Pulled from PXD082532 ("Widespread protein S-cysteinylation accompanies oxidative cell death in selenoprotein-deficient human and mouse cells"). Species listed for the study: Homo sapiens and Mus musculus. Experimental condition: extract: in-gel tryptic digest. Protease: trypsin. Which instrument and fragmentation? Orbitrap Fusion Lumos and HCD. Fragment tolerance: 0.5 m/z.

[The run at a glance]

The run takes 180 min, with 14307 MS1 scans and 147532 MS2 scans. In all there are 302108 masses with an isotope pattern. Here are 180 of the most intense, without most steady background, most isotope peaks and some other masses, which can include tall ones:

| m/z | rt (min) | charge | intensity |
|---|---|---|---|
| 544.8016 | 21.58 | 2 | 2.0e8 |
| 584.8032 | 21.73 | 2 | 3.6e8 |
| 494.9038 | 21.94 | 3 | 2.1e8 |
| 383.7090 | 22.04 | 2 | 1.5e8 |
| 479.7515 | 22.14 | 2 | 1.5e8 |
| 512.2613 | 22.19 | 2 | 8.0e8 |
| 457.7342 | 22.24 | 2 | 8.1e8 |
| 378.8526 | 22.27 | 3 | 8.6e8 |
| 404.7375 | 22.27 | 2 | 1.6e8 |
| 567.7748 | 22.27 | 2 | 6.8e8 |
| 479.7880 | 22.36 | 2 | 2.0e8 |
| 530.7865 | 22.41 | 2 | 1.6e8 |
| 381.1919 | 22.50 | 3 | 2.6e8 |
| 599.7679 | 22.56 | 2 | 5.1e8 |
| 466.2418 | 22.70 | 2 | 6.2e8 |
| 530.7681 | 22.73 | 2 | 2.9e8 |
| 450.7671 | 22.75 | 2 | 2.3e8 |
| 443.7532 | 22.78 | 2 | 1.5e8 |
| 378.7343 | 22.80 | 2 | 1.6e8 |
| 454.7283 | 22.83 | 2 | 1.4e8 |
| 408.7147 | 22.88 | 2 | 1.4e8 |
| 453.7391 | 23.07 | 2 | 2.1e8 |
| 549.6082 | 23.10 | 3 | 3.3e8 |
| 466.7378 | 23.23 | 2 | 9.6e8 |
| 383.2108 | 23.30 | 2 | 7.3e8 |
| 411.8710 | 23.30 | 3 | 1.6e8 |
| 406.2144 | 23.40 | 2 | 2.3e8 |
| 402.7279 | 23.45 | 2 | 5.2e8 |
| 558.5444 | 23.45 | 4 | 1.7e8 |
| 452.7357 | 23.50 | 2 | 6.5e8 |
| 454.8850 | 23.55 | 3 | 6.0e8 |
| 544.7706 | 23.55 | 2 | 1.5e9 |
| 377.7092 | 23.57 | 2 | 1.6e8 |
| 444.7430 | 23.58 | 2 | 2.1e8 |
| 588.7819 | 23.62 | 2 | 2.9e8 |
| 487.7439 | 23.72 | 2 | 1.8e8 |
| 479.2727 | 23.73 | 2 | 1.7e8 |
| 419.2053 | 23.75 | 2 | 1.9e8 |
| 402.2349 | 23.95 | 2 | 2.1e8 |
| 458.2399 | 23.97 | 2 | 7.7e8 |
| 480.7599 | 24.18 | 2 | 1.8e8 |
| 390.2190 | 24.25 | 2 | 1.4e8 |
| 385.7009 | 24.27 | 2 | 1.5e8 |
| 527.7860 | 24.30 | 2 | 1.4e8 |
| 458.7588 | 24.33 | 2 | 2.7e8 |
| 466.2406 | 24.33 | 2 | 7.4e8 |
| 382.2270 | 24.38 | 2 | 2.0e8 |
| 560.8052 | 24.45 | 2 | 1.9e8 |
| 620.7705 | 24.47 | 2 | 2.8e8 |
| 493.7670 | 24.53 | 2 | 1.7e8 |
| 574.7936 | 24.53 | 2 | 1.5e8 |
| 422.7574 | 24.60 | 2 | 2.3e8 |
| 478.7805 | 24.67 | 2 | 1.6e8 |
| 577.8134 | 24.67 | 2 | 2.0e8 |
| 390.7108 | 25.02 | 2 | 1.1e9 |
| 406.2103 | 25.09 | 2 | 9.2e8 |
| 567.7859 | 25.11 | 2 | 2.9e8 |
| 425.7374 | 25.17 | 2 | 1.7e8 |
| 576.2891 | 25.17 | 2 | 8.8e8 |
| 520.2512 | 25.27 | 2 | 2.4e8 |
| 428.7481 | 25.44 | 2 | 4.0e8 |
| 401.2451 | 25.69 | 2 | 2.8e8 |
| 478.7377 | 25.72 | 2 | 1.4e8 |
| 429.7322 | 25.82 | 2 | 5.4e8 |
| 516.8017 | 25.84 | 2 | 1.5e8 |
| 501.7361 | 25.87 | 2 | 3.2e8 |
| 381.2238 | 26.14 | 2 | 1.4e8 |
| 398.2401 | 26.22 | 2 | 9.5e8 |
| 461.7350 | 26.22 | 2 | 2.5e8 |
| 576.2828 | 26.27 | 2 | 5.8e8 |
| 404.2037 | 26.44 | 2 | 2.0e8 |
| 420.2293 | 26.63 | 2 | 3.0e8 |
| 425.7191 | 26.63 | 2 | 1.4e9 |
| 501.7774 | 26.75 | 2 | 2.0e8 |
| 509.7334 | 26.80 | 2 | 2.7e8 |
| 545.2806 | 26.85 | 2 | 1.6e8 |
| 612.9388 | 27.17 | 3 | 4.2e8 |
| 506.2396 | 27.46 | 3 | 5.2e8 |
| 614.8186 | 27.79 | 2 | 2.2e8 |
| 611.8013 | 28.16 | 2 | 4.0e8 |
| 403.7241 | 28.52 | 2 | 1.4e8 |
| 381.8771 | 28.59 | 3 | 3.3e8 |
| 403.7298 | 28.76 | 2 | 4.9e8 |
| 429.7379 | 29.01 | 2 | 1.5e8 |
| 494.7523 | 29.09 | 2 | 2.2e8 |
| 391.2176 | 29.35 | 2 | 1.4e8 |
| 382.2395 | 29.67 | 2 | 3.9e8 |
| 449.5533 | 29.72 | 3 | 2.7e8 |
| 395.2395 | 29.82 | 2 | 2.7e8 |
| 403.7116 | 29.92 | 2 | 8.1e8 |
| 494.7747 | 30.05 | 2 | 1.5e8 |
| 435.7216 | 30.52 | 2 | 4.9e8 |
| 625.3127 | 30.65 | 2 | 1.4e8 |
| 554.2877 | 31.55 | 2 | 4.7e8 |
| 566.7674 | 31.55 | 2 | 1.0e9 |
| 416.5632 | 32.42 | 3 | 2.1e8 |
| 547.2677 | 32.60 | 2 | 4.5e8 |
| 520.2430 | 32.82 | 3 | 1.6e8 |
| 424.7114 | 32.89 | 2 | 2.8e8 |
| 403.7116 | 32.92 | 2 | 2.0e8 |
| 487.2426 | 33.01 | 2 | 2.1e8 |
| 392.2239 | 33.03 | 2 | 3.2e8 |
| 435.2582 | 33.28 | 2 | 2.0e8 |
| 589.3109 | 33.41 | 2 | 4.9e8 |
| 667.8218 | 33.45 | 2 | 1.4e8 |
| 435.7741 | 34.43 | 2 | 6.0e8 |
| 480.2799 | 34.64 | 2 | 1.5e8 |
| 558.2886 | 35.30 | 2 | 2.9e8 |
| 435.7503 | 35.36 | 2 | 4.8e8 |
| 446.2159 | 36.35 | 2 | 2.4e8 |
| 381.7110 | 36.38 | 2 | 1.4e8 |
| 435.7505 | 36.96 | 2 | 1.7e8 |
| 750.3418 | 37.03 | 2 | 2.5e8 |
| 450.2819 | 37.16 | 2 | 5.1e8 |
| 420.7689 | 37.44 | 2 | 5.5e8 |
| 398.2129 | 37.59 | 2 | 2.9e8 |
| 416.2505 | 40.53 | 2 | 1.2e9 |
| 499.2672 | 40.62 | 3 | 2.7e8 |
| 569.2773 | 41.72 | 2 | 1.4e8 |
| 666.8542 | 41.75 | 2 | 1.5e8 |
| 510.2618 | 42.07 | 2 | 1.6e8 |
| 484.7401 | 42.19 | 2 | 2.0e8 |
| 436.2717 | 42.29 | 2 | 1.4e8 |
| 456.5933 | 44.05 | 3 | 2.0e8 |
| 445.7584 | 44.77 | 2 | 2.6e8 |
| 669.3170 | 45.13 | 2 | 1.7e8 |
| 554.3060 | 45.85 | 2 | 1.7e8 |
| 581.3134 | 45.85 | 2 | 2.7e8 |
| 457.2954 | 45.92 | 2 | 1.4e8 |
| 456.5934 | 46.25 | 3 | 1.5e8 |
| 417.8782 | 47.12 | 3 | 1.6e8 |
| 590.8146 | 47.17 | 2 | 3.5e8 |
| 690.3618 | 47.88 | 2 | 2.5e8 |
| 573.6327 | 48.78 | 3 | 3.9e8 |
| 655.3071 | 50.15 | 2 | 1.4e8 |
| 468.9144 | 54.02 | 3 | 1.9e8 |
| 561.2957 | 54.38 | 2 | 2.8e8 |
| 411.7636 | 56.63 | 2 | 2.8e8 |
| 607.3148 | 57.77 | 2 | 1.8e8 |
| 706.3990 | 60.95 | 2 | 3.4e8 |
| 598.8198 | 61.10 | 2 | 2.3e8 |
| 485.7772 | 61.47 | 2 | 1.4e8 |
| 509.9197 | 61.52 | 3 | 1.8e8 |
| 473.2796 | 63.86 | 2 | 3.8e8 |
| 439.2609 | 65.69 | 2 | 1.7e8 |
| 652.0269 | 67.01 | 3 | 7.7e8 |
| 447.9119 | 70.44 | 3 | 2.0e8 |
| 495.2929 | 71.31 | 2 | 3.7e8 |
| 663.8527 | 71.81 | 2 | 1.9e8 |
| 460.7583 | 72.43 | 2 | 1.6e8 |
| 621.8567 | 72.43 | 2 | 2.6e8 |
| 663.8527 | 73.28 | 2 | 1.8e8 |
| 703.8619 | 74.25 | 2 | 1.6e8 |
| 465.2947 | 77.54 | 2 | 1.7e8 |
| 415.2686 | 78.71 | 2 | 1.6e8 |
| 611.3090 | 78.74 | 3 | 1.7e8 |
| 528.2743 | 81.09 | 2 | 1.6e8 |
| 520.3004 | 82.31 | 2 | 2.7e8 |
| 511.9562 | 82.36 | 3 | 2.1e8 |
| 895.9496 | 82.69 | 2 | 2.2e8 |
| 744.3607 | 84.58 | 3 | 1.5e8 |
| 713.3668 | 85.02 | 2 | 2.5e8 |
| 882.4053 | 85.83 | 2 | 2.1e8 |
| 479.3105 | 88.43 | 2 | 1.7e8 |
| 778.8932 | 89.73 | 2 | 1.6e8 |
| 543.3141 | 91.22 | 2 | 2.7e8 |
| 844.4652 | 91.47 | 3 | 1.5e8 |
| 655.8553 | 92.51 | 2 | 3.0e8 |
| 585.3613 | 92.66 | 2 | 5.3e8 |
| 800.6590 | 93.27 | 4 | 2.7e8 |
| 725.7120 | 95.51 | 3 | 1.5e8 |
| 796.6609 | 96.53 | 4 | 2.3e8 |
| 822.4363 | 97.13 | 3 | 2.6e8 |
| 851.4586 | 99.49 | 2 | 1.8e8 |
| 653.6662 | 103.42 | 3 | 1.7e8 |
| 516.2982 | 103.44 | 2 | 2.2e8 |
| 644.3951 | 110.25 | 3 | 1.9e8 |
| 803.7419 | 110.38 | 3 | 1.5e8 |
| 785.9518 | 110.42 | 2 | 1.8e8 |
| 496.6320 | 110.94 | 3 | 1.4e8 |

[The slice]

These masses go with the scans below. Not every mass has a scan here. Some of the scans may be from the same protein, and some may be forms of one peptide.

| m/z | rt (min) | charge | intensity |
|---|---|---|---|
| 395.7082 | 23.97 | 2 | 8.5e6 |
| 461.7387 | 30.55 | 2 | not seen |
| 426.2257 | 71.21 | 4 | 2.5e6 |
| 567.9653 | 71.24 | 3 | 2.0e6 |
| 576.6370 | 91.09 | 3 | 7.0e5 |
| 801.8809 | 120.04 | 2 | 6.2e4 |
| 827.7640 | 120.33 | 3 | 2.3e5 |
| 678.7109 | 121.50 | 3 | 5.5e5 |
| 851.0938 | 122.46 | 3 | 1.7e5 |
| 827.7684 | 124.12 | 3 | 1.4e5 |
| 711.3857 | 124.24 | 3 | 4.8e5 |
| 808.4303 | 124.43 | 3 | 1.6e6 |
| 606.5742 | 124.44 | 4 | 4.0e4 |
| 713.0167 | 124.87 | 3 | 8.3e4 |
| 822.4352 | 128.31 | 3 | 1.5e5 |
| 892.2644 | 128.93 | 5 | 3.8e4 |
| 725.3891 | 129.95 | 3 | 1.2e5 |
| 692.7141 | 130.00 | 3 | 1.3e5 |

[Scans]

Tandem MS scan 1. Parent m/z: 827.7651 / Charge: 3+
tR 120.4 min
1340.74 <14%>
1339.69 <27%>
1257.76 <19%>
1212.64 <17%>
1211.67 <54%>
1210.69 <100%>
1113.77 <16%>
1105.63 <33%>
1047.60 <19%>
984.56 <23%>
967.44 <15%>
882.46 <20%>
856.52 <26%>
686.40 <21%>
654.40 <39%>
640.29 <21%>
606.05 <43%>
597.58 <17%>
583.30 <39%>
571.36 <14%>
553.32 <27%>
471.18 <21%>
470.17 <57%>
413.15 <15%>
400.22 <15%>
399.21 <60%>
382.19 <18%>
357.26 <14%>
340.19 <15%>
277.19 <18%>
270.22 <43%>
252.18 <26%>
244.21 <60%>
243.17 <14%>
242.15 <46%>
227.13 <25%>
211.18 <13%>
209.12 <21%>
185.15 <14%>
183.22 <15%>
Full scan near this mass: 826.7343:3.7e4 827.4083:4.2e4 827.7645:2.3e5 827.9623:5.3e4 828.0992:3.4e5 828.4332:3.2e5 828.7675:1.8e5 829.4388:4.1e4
Likeliest peptide: [Acetyl]-NLEALALDLM[Oxidation]EPEQAVDLTLPK - 90%
Annotation:
1340.74 <14%> (y12 M+1)
1339.69 <27%> (y12)
1257.76 <19%> (unknown)
1212.64 <17%> (unknown)
1211.67 <54%> (y11 M+1)
1210.69 <100%> (y11)
1113.77 <16%> (y10)
1105.63 <33%> (unknown)
1047.60 <19%> (unknown)
984.56 <23%> (y9)
967.44 <15%> (unknown)
882.46 <20%> (b8)
856.52 <26%> (y8)
686.40 <21%> (y6)
654.40 <39%> (b6)
640.29 <21%> (unknown)
606.05 <43%> (y11^2)
597.58 <17%> (unknown)
583.30 <39%> (b5)
571.36 <14%> (y5)
553.32 <27%> (y5-18)
471.18 <21%> (b4 M+1)
470.17 <57%> (b4)
413.15 <15%> (unknown)
400.22 <15%> (b3 M+1)
399.21 <60%> (b3)
382.19 <18%> (b3-17)
357.26 <14%> (y3)
340.19 <15%> (y3-17)
277.19 <18%> (unknown)
270.22 <43%> (b2)
252.18 <26%> (b2-18)
244.21 <60%> (y2)
243.17 <14%> (unknown)
242.15 <46%> (a2)
227.13 <25%> (y2-17)
211.18 <13%> (unknown)
209.12 <21%> (unknown)
185.15 <14%> (unknown)
183.22 <15%> (unknown)

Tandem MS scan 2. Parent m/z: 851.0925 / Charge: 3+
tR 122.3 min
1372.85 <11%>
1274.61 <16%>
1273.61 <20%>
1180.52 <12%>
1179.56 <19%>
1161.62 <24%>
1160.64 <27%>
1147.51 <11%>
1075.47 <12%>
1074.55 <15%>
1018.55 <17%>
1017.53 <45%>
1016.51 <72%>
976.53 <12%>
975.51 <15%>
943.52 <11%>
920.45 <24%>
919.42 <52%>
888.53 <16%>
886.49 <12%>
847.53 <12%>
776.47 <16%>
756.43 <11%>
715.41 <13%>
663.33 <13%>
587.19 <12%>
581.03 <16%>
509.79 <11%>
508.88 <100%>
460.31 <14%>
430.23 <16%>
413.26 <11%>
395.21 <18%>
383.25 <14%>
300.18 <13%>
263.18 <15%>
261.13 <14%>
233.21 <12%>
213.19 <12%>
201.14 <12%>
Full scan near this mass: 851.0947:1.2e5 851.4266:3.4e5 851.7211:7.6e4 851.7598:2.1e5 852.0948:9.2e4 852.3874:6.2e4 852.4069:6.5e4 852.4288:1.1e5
Likeliest peptide: [Acetyl]-LGSLVDEFKELVYPPDYNPEGK - 35%
Annotation:
1372.85 <11%> (b12)
1274.61 <16%> (b11 M+1)
1273.61 <20%> (b11)
1180.52 <12%> (y10 M+1)
1179.56 <19%> (y10)
1161.62 <24%> (b10 M+1)
1160.64 <27%> (b10)
1147.51 <11%> (unknown)
1075.47 <12%> (unknown)
1074.55 <15%> (unknown)
1018.55 <17%> (unknown)
1017.53 <45%> (y9 M+1)
1016.51 <72%> (y9)
976.53 <12%> (unknown)
975.51 <15%> (unknown)
943.52 <11%> (unknown)
920.45 <24%> (y8 M+1)
919.42 <52%> (y8)
888.53 <16%> (unknown)
886.49 <12%> (unknown)
847.53 <12%> (unknown)
776.47 <16%> (unknown)
756.43 <11%> (b7)
715.41 <13%> (unknown)
663.33 <13%> (unknown)
587.19 <12%> (unknown)
581.03 <16%> (b10^2)
509.79 <11%> (unknown)
508.88 <100%> (y9^2)
460.31 <14%> (y8^2)
430.23 <16%> (y4)
413.26 <11%> (b4)
395.21 <18%> (b4-18)
383.25 <14%> (unknown)
300.18 <13%> (b3)
263.18 <15%> (unknown)
261.13 <14%> (unknown)
233.21 <12%> (unknown)
213.19 <12%> (b2)
201.14 <12%> (unknown)

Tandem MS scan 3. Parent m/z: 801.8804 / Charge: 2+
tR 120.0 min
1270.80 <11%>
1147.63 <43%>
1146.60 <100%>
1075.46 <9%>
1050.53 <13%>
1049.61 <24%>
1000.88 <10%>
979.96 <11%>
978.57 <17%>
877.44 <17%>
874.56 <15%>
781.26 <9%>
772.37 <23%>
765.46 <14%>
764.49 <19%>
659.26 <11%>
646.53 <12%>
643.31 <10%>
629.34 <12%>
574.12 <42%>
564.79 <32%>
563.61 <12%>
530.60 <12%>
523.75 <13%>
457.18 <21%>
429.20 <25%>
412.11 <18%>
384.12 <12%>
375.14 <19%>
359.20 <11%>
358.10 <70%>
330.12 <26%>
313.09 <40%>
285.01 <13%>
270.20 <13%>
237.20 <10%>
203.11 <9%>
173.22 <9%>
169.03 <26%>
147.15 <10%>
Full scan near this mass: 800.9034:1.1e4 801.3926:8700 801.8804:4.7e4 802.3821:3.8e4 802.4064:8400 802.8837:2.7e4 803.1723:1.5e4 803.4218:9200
Likeliest peptide: C[Nethylmaleimide]EVPATLFEIC[Nethylmaleimide]K - 99%
Annotation:
1270.80 <11%> (unknown)
1147.63 <43%> (y9 M+1)
1146.60 <100%> (y9)
1075.46 <9%> (unknown)
1050.53 <13%> (y8 M+1)
1049.61 <24%> (y8)
1000.88 <10%> (unknown)
979.96 <11%> (unknown)
978.57 <17%> (y7)
877.44 <17%> (y6)
874.56 <15%> (unknown)
781.26 <9%> (unknown)
772.37 <23%> (unknown)
765.46 <14%> (unknown)
764.49 <19%> (y5)
659.26 <11%> (unknown)
646.53 <12%> (unknown)
643.31 <10%> (unknown)
629.34 <12%> (unknown)
574.12 <42%> (y9^2)
564.79 <32%> (y9-18^2)
563.61 <12%> (unknown)
530.60 <12%> (unknown)
523.75 <13%> (unknown)
457.18 <21%> (b3)
429.20 <25%> (a3)
412.11 <18%> (unknown)
384.12 <12%> (unknown)
375.14 <19%> (y2)
359.20 <11%> (b2 M+1)
358.10 <70%> (b2)
330.12 <26%> (a2)
313.09 <40%> (unknown)
285.01 <13%> (unknown)
270.20 <13%> (unknown)
237.20 <10%> (unknown)
203.11 <9%> (unknown)
173.22 <9%> (unknown)
169.03 <26%> (unknown)
147.15 <10%> (y1)

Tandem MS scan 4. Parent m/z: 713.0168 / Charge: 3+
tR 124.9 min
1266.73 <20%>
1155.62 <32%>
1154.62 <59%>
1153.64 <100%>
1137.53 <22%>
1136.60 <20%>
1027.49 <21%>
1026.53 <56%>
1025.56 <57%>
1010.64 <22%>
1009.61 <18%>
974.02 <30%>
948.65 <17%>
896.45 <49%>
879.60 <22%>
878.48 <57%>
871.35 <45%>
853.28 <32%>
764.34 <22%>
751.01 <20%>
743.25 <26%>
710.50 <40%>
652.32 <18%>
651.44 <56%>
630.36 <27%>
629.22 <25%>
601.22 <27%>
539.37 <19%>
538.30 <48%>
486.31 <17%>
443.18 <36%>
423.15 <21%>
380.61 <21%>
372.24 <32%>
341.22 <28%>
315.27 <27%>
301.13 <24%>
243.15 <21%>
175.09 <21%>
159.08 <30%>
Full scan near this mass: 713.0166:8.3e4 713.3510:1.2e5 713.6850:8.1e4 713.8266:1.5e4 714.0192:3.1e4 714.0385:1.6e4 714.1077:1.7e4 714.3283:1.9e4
Likeliest peptide: [Acetyl]-LDDGWNQIQFNLLDFTR - 80%
Annotation:
1266.73 <20%> (y10)
1155.62 <32%> (unknown)
1154.62 <59%> (y9 M+1)
1153.64 <100%> (y9)
1137.53 <22%> (unknown)
1136.60 <20%> (y9-17)
1027.49 <21%> (unknown)
1026.53 <56%> (unknown)
1025.56 <57%> (y8)
1010.64 <22%> (unknown)
1009.61 <18%> (unknown)
974.02 <30%> (unknown)
948.65 <17%> (unknown)
896.45 <49%> (unknown)
879.60 <22%> (y7 M+1)
878.48 <57%> (y7)
871.35 <45%> (b7)
853.28 <32%> (b7-18)
764.34 <22%> (y6)
751.01 <20%> (unknown)
743.25 <26%> (b6)
710.50 <40%> (unknown)
652.32 <18%> (y5 M+1)
651.44 <56%> (y5)
630.36 <27%> (b10^2)
629.22 <25%> (b5)
601.22 <27%> (a5)
539.37 <19%> (y4 M+1)
538.30 <48%> (y4)
486.31 <17%> (unknown)
443.18 <36%> (b4)
423.15 <21%> (y3)
380.61 <21%> (unknown)
372.24 <32%> (b6^2)
341.22 <28%> (unknown)
315.27 <27%> (b5^2)
301.13 <24%> (unknown)
243.15 <21%> (a2)
175.09 <21%> (y1)
159.08 <30%> (immonium W)

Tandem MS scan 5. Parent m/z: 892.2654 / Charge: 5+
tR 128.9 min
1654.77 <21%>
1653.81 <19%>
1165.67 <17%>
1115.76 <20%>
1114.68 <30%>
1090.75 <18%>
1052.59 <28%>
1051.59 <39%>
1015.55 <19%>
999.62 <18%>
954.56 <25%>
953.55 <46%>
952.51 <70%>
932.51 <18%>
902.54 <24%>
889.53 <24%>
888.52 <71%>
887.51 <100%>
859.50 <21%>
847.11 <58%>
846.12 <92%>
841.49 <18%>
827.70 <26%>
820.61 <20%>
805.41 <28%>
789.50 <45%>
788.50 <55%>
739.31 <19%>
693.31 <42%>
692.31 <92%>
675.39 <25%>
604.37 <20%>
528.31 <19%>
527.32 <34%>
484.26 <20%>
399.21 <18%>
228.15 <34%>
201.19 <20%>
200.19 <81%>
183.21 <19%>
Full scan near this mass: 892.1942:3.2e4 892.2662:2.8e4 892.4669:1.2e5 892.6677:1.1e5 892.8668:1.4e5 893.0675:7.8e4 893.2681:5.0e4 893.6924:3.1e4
Likeliest peptide: NIPPYFVALVPQEEELDDQKIQVTPPGFQLVFLPFADDK - 90%
Annotation:
1654.77 <21%> (unknown)
1653.81 <19%> (unknown)
1165.67 <17%> (unknown)
1115.76 <20%> (b10 M+1)
1114.68 <30%> (b10)
1090.75 <18%> (b19-18^2)
1052.59 <28%> (y9 M+1)
1051.59 <39%> (y9)
1015.55 <19%> (b9)
999.62 <18%> (unknown)
954.56 <25%> (unknown)
953.55 <46%> (y8 M+1)
952.51 <70%> (y8)
932.51 <18%> (unknown)
902.54 <24%> (b8)
889.53 <24%> (unknown)
888.52 <71%> (unknown)
887.51 <100%> (unknown)
859.50 <21%> (unknown)
847.11 <58%> (unknown)
846.12 <92%> (y15^2)
841.49 <18%> (unknown)
827.70 <26%> (unknown)
820.61 <20%> (unknown)
805.41 <28%> (y7)
789.50 <45%> (unknown)
788.50 <55%> (unknown)
739.31 <19%> (unknown)
693.31 <42%> (y6 M+1)
692.31 <92%> (y6)
675.39 <25%> (y6-17)
604.37 <20%> (unknown)
528.31 <19%> (unknown)
527.32 <34%> (unknown)
484.26 <20%> (unknown)
399.21 <18%> (unknown)
228.15 <34%> (b2)
201.19 <20%> (unknown)
200.19 <81%> (a2)
183.21 <19%> (unknown)

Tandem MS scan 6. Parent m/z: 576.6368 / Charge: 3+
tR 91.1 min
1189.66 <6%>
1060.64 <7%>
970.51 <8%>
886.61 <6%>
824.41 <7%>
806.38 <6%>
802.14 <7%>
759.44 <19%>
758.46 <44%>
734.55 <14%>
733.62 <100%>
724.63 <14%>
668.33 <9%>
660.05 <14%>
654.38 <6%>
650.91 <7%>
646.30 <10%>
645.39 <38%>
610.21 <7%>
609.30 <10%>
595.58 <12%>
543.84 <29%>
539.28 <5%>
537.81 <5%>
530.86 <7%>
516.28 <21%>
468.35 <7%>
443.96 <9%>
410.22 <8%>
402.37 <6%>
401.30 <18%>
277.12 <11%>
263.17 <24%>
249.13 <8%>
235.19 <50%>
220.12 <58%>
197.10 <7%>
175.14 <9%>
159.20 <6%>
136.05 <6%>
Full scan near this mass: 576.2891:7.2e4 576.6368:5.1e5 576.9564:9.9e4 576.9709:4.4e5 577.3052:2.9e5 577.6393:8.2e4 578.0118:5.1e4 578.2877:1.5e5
Likeliest peptide: [Delta:H(2)C(2)]-VHFEESSKLEDLLR - 85%
Annotation:
1189.66 <6%> (y10)
1060.64 <7%> (y9)
970.51 <8%> (b8)
886.61 <6%> (y7)
824.41 <7%> (b7-18)
806.38 <6%> (unknown)
802.14 <7%> (y13^2)
759.44 <19%> (y6 M+1)
758.46 <44%> (y6)
734.55 <14%> (unknown)
733.62 <100%> (y12^2)
724.63 <14%> (y12-18^2)
668.33 <9%> (b5)
660.05 <14%> (y11^2)
654.38 <6%> (unknown)
650.91 <7%> (y11-18^2)
646.30 <10%> (y5 M+1)
645.39 <38%> (y5)
610.21 <7%> (unknown)
609.30 <10%> (unknown)
595.58 <12%> (y10^2)
543.84 <29%> (unknown)
539.28 <5%> (b4)
537.81 <5%> (unknown)
530.86 <7%> (y9^2)
516.28 <21%> (y4)
468.35 <7%> (unknown)
443.96 <9%> (y7^2)
410.22 <8%> (b3)
402.37 <6%> (y3 M+1)
401.30 <18%> (y3)
277.12 <11%> (unknown)
263.17 <24%> (b2)
249.13 <8%> (unknown)
235.19 <50%> (a2)
220.12 <58%> (unknown)
197.10 <7%> (unknown)
175.14 <9%> (y1)
159.20 <6%> (unknown)
136.05 <6%> (unknown)

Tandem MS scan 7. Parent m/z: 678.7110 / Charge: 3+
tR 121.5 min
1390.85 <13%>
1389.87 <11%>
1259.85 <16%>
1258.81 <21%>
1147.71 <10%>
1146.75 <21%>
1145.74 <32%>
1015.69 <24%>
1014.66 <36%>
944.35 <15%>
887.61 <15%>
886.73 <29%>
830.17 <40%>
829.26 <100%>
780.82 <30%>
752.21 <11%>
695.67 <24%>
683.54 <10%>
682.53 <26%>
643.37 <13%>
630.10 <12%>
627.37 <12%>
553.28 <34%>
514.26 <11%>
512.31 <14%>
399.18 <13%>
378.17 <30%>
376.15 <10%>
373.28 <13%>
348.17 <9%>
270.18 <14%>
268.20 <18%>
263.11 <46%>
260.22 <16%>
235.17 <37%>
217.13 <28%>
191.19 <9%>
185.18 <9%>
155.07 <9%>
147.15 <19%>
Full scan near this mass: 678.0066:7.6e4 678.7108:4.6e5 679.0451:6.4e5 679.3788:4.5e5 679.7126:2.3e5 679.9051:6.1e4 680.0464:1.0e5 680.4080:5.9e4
Likeliest peptide: FDDPGLMLMGFKPLVLLK - 99%
Annotation:
1390.85 <13%> (unknown)
1389.87 <11%> (y12)
1259.85 <16%> (y11 M+1)
1258.81 <21%> (y11)
1147.71 <10%> (unknown)
1146.75 <21%> (y10 M+1)
1145.74 <32%> (y10)
1015.69 <24%> (y9 M+1)
1014.66 <36%> (y9)
944.35 <15%> (y17^2 or b17^2)
887.61 <15%> (unknown)
886.73 <29%> (y16^2)
830.17 <40%> (unknown)
829.26 <100%> (y15^2)
780.82 <30%> (y14^2)
752.21 <11%> (y13^2)
695.67 <24%> (y12^2)
683.54 <10%> (y6 M+1)
682.53 <26%> (y6)
643.37 <13%> (unknown)
630.10 <12%> (y11^2)
627.37 <12%> (b6-18)
553.28 <34%> (y15^3)
514.26 <11%> (b5-18)
512.31 <14%> (unknown)
399.18 <13%> (unknown)
378.17 <30%> (b3)
376.15 <10%> (unknown)
373.28 <13%> (y3)
348.17 <9%> (unknown)
270.18 <14%> (unknown)
268.20 <18%> (unknown)
263.11 <46%> (b2)
260.22 <16%> (y2)
235.17 <37%> (a2)
217.13 <28%> (unknown)
191.19 <9%> (unknown)
185.18 <9%> (unknown)
155.07 <9%> (unknown)
147.15 <19%> (y1)

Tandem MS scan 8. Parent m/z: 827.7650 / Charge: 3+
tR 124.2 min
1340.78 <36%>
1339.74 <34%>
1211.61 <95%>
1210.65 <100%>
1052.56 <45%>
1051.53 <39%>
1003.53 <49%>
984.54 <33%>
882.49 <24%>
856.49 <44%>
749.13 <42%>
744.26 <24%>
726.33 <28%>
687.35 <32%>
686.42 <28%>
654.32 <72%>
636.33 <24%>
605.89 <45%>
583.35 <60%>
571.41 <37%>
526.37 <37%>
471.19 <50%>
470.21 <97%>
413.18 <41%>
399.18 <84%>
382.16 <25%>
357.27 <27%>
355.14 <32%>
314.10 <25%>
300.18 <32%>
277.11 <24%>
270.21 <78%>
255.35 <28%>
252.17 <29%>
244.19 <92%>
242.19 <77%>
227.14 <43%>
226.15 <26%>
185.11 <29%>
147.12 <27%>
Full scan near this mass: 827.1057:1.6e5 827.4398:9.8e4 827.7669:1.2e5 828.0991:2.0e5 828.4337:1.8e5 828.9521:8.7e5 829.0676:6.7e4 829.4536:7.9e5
The same precursor as scan 1, but 4 min later. Shared peaks include that scan's y3, y5, y6, y8, y9, y11, y11^2 and y12.
Likeliest peptide: [Acetyl]-NLEALALDLM[Oxidation]EPEQAVDLTLPK - 90%
Annotation:
1340.78 <36%> (y12 M+1)
1339.74 <34%> (y12)
1211.61 <95%> (y11 M+1)
1210.65 <100%> (y11)
1052.56 <45%> (unknown)
1051.53 <39%> (unknown)
1003.53 <49%> (b18-18^2)
984.54 <33%> (y9)
882.49 <24%> (b8)
856.49 <44%> (y8)
749.13 <42%> (b13^2)
744.26 <24%> (y13^2)
726.33 <28%> (unknown)
687.35 <32%> (unknown)
686.42 <28%> (y6)
654.32 <72%> (b6)
636.33 <24%> (b11^2 or b6-18)
605.89 <45%> (y11^2)
583.35 <60%> (b5)
571.41 <37%> (y5)
526.37 <37%> (unknown)
471.19 <50%> (unknown)
470.21 <97%> (b4)
413.18 <41%> (unknown)
399.18 <84%> (b3)
382.16 <25%> (b3-17)
357.27 <27%> (y3)
355.14 <32%> (unknown)
314.10 <25%> (unknown)
300.18 <32%> (unknown)
277.11 <24%> (unknown)
270.21 <78%> (b2)
255.35 <28%> (unknown)
252.17 <29%> (b2-18)
244.19 <92%> (y2)
242.19 <77%> (a2)
227.14 <43%> (unknown)
226.15 <26%> (y2-18)
185.11 <29%> (unknown)
147.12 <27%> (y1)

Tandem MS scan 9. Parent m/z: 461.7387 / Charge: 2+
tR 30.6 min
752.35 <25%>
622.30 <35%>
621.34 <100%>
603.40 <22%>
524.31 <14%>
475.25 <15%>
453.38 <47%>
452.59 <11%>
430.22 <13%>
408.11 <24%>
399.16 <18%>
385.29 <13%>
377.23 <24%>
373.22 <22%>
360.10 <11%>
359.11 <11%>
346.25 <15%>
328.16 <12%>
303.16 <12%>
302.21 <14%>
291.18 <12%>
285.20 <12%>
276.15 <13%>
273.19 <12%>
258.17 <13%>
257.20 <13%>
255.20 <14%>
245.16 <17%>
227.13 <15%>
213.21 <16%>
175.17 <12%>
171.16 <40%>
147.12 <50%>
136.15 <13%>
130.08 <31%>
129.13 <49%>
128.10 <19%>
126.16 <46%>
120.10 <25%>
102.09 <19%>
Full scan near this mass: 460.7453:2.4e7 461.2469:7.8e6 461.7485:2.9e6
Likeliest peptide: [Acetyl]-KMPFTEK - 90%
Annotation:
752.35 <25%> (y6)
622.30 <35%> (y5 M+1)
621.34 <100%> (y5)
603.40 <22%> (unknown)
524.31 <14%> (y4)
475.25 <15%> (unknown)
453.38 <47%> (unknown)
452.59 <11%> (unknown)
430.22 <13%> (unknown)
408.11 <24%> (unknown)
399.16 <18%> (b3)
385.29 <13%> (unknown)
377.23 <24%> (y3)
373.22 <22%> (unknown)
360.10 <11%> (unknown)
359.11 <11%> (unknown)
346.25 <15%> (unknown)
328.16 <12%> (unknown)
303.16 <12%> (unknown)
302.21 <14%> (b2)
291.18 <12%> (unknown)
285.20 <12%> (b2-17)
276.15 <13%> (y2)
273.19 <12%> (unknown)
258.17 <13%> (y2-18)
257.20 <13%> (unknown)
255.20 <14%> (unknown)
245.16 <17%> (unknown)
227.13 <15%> (unknown)
213.21 <16%> (unknown)
175.17 <12%> (unknown)
171.16 <40%> (b1)
147.12 <50%> (y1)
136.15 <13%> (unknown)
130.08 <31%> (unknown)
129.13 <49%> (y1-18)
128.10 <19%> (unknown)
126.16 <46%> (unknown)
120.10 <25%> (immonium F)
102.09 <19%> (unknown)

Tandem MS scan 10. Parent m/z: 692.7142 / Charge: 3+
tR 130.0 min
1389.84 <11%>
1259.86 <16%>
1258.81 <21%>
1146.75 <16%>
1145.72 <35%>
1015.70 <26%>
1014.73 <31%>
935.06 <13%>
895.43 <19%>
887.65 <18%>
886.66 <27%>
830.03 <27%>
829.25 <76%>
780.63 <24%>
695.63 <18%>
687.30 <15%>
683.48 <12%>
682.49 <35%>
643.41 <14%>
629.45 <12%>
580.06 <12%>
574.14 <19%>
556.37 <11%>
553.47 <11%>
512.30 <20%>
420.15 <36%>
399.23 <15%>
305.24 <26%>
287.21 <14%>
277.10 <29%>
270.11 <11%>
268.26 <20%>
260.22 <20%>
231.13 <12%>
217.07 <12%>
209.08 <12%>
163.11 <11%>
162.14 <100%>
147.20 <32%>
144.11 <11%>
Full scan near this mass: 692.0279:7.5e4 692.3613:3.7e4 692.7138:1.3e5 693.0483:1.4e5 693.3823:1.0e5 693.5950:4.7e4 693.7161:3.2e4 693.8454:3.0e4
Relative to scan 7, the neutral mass is about 42.01 Da heavier. Shared peaks include that scan's y9, y10, y11, y12, y12^2, y14^2, y15^2 and y16^2. Moved by the same mass: scan 7's b2 to 305.24, b3 to 420.15.
Likeliest peptide: [Acetyl]-FDDPGLMLMGFKPLVLLK - 90%
Annotation:
1389.84 <11%> (y12)
1259.86 <16%> (y11 M+1)
1258.81 <21%> (y11)
1146.75 <16%> (y10 M+1)
1145.72 <35%> (y10)
1015.70 <26%> (unknown)
1014.73 <31%> (y9)
935.06 <13%> (y17-18^2)
895.43 <19%> (unknown)
887.65 <18%> (unknown)
886.66 <27%> (y16^2)
830.03 <27%> (unknown)
829.25 <76%> (y15^2)
780.63 <24%> (y14^2)
695.63 <18%> (y12^2)
687.30 <15%> (b6)
683.48 <12%> (y6 M+1)
682.49 <35%> (y6)
643.41 <14%> (unknown)
629.45 <12%> (unknown)
580.06 <12%> (unknown)
574.14 <19%> (b5)
556.37 <11%> (unknown)
553.47 <11%> (unknown)
512.30 <20%> (unknown)
420.15 <36%> (b3)
399.23 <15%> (unknown)
305.24 <26%> (b2)
287.21 <14%> (b2-18)
277.10 <29%> (a2)
270.11 <11%> (unknown)
268.26 <20%> (unknown)
260.22 <20%> (y2)
231.13 <12%> (unknown)
217.07 <12%> (unknown)
209.08 <12%> (unknown)
163.11 <11%> (unknown)
162.14 <100%> (a1)
147.20 <32%> (y1)
144.11 <11%> (unknown)

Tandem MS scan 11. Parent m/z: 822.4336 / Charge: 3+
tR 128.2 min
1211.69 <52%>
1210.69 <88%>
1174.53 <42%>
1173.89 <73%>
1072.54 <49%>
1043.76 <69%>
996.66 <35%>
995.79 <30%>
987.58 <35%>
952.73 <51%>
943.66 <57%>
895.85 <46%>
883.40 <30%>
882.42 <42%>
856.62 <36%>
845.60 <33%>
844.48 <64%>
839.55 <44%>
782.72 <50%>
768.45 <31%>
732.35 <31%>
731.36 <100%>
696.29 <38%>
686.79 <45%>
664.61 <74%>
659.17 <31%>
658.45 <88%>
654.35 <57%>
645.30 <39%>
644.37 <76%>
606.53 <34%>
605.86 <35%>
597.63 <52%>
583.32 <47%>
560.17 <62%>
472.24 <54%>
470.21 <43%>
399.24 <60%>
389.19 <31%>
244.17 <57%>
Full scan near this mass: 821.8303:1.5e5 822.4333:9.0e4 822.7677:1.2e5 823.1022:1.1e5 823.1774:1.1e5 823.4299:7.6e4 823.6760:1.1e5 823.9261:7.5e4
Likeliest peptide: [Acetyl]-NLEALALDLMEPEQAVDLTLPK - 40%
Annotation:
1211.69 <52%> (y11 M+1)
1210.69 <88%> (y11)
1174.53 <42%> (unknown)
1173.89 <73%> (unknown)
1072.54 <49%> (unknown)
1043.76 <69%> (unknown)
996.66 <35%> (unknown)
995.79 <30%> (b18-18^2)
987.58 <35%> (unknown)
952.73 <51%> (unknown)
943.66 <57%> (unknown)
895.85 <46%> (unknown)
883.40 <30%> (b8 M+1)
882.42 <42%> (b8)
856.62 <36%> (y8)
845.60 <33%> (unknown)
844.48 <64%> (unknown)
839.55 <44%> (unknown)
782.72 <50%> (unknown)
768.45 <31%> (unknown)
732.35 <31%> (unknown)
731.36 <100%> (unknown)
696.29 <38%> (unknown)
686.79 <45%> (unknown)
664.61 <74%> (unknown)
659.17 <31%> (unknown)
658.45 <88%> (unknown)
654.35 <57%> (b6)
645.30 <39%> (unknown)
644.37 <76%> (unknown)
606.53 <34%> (unknown)
605.86 <35%> (y11^2)
597.63 <52%> (unknown)
583.32 <47%> (b5)
560.17 <62%> (unknown)
472.24 <54%> (unknown)
470.21 <43%> (b4)
399.24 <60%> (b3)
389.19 <31%> (unknown)
244.17 <57%> (y2)

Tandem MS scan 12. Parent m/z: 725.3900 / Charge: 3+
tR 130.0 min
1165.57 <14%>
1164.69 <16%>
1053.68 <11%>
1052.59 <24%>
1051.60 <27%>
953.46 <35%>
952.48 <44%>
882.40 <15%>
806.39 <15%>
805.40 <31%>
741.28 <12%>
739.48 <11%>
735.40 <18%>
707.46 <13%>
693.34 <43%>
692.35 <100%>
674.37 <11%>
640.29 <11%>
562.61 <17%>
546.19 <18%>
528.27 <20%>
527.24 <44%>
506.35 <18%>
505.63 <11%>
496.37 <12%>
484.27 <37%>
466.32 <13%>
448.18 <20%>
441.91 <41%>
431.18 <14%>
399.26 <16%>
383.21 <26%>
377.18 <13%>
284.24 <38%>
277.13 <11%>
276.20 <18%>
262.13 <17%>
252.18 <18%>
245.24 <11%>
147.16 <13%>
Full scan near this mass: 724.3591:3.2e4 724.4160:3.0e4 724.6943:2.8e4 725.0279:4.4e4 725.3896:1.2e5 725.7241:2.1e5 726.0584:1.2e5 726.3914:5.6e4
Relative to scan 5, the neutral mass is about 2283.14 Da lighter. The peaks in common include that scan's y6, y7, y8 and y9.
Likeliest peptide: [Acetyl]-IQVTPPGFQLVFLPFADDK - 85%
Annotation:
1165.57 <14%> (y10 M+1)
1164.69 <16%> (y10)
1053.68 <11%> (unknown)
1052.59 <24%> (unknown)
1051.60 <27%> (y9)
953.46 <35%> (unknown)
952.48 <44%> (y8)
882.40 <15%> (b8)
806.39 <15%> (y7 M+1)
805.40 <31%> (y7)
741.28 <12%> (unknown)
739.48 <11%> (unknown)
735.40 <18%> (b7)
707.46 <13%> (unknown)
693.34 <43%> (y6 M+1)
692.35 <100%> (y6)
674.37 <11%> (y6-18)
640.29 <11%> (unknown)
562.61 <17%> (b10^2)
546.19 <18%> (unknown)
528.27 <20%> (unknown)
527.24 <44%> (unknown)
506.35 <18%> (unknown)
505.63 <11%> (b9^2)
496.37 <12%> (unknown)
484.27 <37%> (b4)
466.32 <13%> (b4-18)
448.18 <20%> (y4)
441.91 <41%> (b8^2)
431.18 <14%> (y4-17)
399.26 <16%> (unknown)
383.21 <26%> (b3)
377.18 <13%> (y3)
284.24 <38%> (b2)
277.13 <11%> (unknown)
276.20 <18%> (unknown)
262.13 <17%> (y2)
252.18 <18%> (unknown)
245.24 <11%> (unknown)
147.16 <13%> (y1)

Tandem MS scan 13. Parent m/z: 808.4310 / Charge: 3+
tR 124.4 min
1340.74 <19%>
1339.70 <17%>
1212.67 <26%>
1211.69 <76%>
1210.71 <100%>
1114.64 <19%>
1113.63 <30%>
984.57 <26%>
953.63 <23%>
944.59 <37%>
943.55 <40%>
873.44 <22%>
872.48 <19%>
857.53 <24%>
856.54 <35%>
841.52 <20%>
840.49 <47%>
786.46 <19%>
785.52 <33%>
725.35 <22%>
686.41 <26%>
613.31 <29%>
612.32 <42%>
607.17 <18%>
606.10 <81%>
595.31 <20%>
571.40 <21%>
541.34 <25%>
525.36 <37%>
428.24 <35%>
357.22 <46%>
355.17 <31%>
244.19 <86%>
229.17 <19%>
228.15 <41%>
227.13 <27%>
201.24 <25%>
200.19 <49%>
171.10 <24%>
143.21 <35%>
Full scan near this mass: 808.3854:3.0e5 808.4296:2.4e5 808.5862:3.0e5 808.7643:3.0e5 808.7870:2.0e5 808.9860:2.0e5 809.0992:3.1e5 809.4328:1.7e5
Relative to scan 8, this peptide measures about 58.00 Da lighter. Recurring here: scan 8's y2, y5, y6, y8, y9, y11, y11^2 and y12.
Likeliest peptide: NLEALALDLMEPEQAVDLTLPK - 99%
Annotation:
1340.74 <19%> (unknown)
1339.70 <17%> (y12)
1212.67 <26%> (unknown)
1211.69 <76%> (y11 M+1)
1210.71 <100%> (y11)
1114.64 <19%> (y10 M+1)
1113.63 <30%> (y10)
984.57 <26%> (y9)
953.63 <23%> (b9)
944.59 <37%> (unknown)
943.55 <40%> (unknown)
873.44 <22%> (unknown)
872.48 <19%> (unknown)
857.53 <24%> (y8 M+1)
856.54 <35%> (y8)
841.52 <20%> (b8 M+1)
840.49 <47%> (b8)
786.46 <19%> (y7 M+1)
785.52 <33%> (y7)
725.35 <22%> (b7)
686.41 <26%> (y6)
613.31 <29%> (unknown)
612.32 <42%> (b6)
607.17 <18%> (unknown)
606.10 <81%> (y11^2)
595.31 <20%> (b6-17)
571.40 <21%> (y5)
541.34 <25%> (b5)
525.36 <37%> (unknown)
428.24 <35%> (b4)
357.22 <46%> (b3 or y3)
355.17 <31%> (unknown)
244.19 <86%> (y2)
229.17 <19%> (unknown)
228.15 <41%> (b2)
227.13 <27%> (y2-17)
201.24 <25%> (unknown)
200.19 <49%> (a2)
171.10 <24%> (unknown)
143.21 <35%> (unknown)

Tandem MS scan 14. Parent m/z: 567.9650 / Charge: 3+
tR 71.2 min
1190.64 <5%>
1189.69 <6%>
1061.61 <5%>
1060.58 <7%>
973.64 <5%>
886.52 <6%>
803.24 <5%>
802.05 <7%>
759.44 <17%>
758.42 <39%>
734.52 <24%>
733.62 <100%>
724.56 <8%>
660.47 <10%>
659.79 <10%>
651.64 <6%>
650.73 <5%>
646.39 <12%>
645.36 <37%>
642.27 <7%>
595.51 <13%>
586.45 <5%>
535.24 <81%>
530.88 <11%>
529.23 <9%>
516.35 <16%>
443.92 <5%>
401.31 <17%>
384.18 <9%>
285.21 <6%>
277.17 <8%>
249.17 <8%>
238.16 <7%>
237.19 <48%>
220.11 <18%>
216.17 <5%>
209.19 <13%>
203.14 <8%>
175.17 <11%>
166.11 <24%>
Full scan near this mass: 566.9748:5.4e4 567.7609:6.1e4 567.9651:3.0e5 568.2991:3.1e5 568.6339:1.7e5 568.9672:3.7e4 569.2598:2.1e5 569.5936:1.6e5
Relative to scan 6, this peptide measures about 26.02 Da lighter. The peaks in common include that scan's y7^2, y9, y9^2, y10, y10^2, y11^2, y12^2 and y13^2. Shifted by that mass: scan 6's b2 to 237.19, b3 to 384.18, b5 to 642.27.
Likeliest peptide: VHFEESSKLEDLLR - 99%
Annotation:
1190.64 <5%> (y10 M+1)
1189.69 <6%> (y10)
1061.61 <5%> (y9 M+1)
1060.58 <7%> (y9)
973.64 <5%> (y8)
886.52 <6%> (y7)
803.24 <5%> (unknown)
802.05 <7%> (y13^2)
759.44 <17%> (y6 M+1)
758.42 <39%> (y6)
734.52 <24%> (unknown)
733.62 <100%> (y12^2)
724.56 <8%> (y12-18^2)
660.47 <10%> (unknown)
659.79 <10%> (y11^2)
651.64 <6%> (unknown)
650.73 <5%> (unknown)
646.39 <12%> (y5 M+1)
645.36 <37%> (y5)
642.27 <7%> (b5)
595.51 <13%> (y10^2)
586.45 <5%> (y10-18^2)
535.24 <81%> (y13^3)
530.88 <11%> (y9^2)
529.23 <9%> (b9^2 or y13-18^3)
516.35 <16%> (y4)
443.92 <5%> (y7^2)
401.31 <17%> (y3)
384.18 <9%> (b3)
285.21 <6%> (unknown)
277.17 <8%> (unknown)
249.17 <8%> (unknown)
238.16 <7%> (unknown)
237.19 <48%> (b2)
220.11 <18%> (b2-17)
216.17 <5%> (unknown)
209.19 <13%> (a2)
203.14 <8%> (unknown)
175.17 <11%> (y1)
166.11 <24%> (unknown)

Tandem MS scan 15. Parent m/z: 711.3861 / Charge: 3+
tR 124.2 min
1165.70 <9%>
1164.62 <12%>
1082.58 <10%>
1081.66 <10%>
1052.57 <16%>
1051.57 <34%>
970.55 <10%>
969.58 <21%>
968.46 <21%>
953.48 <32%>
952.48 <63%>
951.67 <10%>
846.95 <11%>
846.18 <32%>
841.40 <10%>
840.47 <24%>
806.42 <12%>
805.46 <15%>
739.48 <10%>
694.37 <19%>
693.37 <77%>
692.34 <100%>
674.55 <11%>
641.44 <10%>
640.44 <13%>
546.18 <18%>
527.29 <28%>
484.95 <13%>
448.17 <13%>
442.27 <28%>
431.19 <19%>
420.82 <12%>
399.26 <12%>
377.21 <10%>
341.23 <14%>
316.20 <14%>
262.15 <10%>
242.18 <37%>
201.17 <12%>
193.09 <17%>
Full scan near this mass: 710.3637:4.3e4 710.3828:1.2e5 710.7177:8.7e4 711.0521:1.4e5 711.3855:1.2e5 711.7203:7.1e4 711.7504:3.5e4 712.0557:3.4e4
Against scan 12, the neutral mass is about 42.01 Da lighter. The peaks in common include that scan's y2, y3, y4, y6, y7, y8, y9 and y10. Moved by the same mass, divided by the ion's charge: that scan's b2 to 242.18, b3 to 341.23, b4 to 442.27, b8 to 840.47, b8^2 to 420.82.
Likeliest peptide: IQVTPPGFQLVFLPFADDK - 99%
Annotation:
1165.70 <9%> (y10 M+1)
1164.62 <12%> (y10)
1082.58 <10%> (unknown)
1081.66 <10%> (b10)
1052.57 <16%> (y9 M+1)
1051.57 <34%> (y9)
970.55 <10%> (unknown)
969.58 <21%> (unknown)
968.46 <21%> (b9)
953.48 <32%> (y8 M+1)
952.48 <63%> (y8)
951.67 <10%> (unknown)
846.95 <11%> (unknown)
846.18 <32%> (y15^2)
841.40 <10%> (b8 M+1)
840.47 <24%> (b8)
806.42 <12%> (unknown)
805.46 <15%> (y7)
739.48 <10%> (unknown)
694.37 <19%> (unknown)
693.37 <77%> (unknown)
692.34 <100%> (y6)
674.55 <11%> (unknown)
641.44 <10%> (unknown)
640.44 <13%> (unknown)
546.18 <18%> (unknown)
527.29 <28%> (unknown)
484.95 <13%> (b9^2)
448.17 <13%> (y4)
442.27 <28%> (b4)
431.19 <19%> (y4-17)
420.82 <12%> (b8^2)
399.26 <12%> (unknown)
377.21 <10%> (y3)
341.23 <14%> (b3)
316.20 <14%> (unknown)
262.15 <10%> (y2)
242.18 <37%> (b2)
201.17 <12%> (unknown)
193.09 <17%> (unknown)

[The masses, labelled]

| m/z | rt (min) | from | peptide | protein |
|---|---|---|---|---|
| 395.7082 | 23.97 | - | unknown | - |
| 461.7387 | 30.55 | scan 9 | [Acetyl]-KMPFTEK | XRCC6 |
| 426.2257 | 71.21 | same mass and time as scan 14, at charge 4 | VHFEESSKLEDLLR | XRCC6 |
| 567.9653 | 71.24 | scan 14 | VHFEESSKLEDLLR | XRCC6 |
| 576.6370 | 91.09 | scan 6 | [Delta:H(2)C(2)]-VHFEESSKLEDLLR | XRCC6 |
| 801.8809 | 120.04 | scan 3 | C[Nethylmaleimide]EVPATLFEIC[Nethylmaleimide]K | GEMIN4 |
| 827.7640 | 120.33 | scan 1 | [Acetyl]-NLEALALDLM[Oxidation]EPEQAVDLTLPK | XRCC6 |
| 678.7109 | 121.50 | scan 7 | FDDPGLMLMGFKPLVLLK | XRCC6 |
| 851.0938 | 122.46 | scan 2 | [Acetyl]-LGSLVDEFKELVYPPDYNPEGK (only a guess) | XRCC6, if the peptide is right |
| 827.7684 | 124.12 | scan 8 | [Acetyl]-NLEALALDLM[Oxidation]EPEQAVDLTLPK | XRCC6 |
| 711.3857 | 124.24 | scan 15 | IQVTPPGFQLVFLPFADDK | XRCC6 |
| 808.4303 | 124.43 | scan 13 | NLEALALDLMEPEQAVDLTLPK | XRCC6 |
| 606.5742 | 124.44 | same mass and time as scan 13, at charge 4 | NLEALALDLMEPEQAVDLTLPK | XRCC6 |
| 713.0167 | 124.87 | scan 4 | [Acetyl]-LDDGWNQIQFNLLDFTR (uncertain) | CFAP20, if the peptide is right |
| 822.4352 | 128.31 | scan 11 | [Acetyl]-NLEALALDLMEPEQAVDLTLPK (only a guess) | XRCC6, if the peptide is right |
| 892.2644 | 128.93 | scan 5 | NIPPYFVALVPQEEELDDQKIQVTPPGFQLVFLPFADDK | XRCC6 |
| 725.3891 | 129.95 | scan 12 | [Acetyl]-IQVTPPGFQLVFLPFADDK | XRCC6 |
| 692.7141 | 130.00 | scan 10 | [Acetyl]-FDDPGLMLMGFKPLVLLK | XRCC6 |

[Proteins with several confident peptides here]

- Scans 1, 5, 6, 7, 8, 9, 10, 12, 13, 14 and 15: 6 peptides of X-ray repair cross-complementing protein 6 (XRCC6, P12956, Homo sapiens). These scans cover residues 231-244, 340-357, 405-443, 445-451 and 489-510 of its 609 residues. Scans 2 and 11 may belong here too.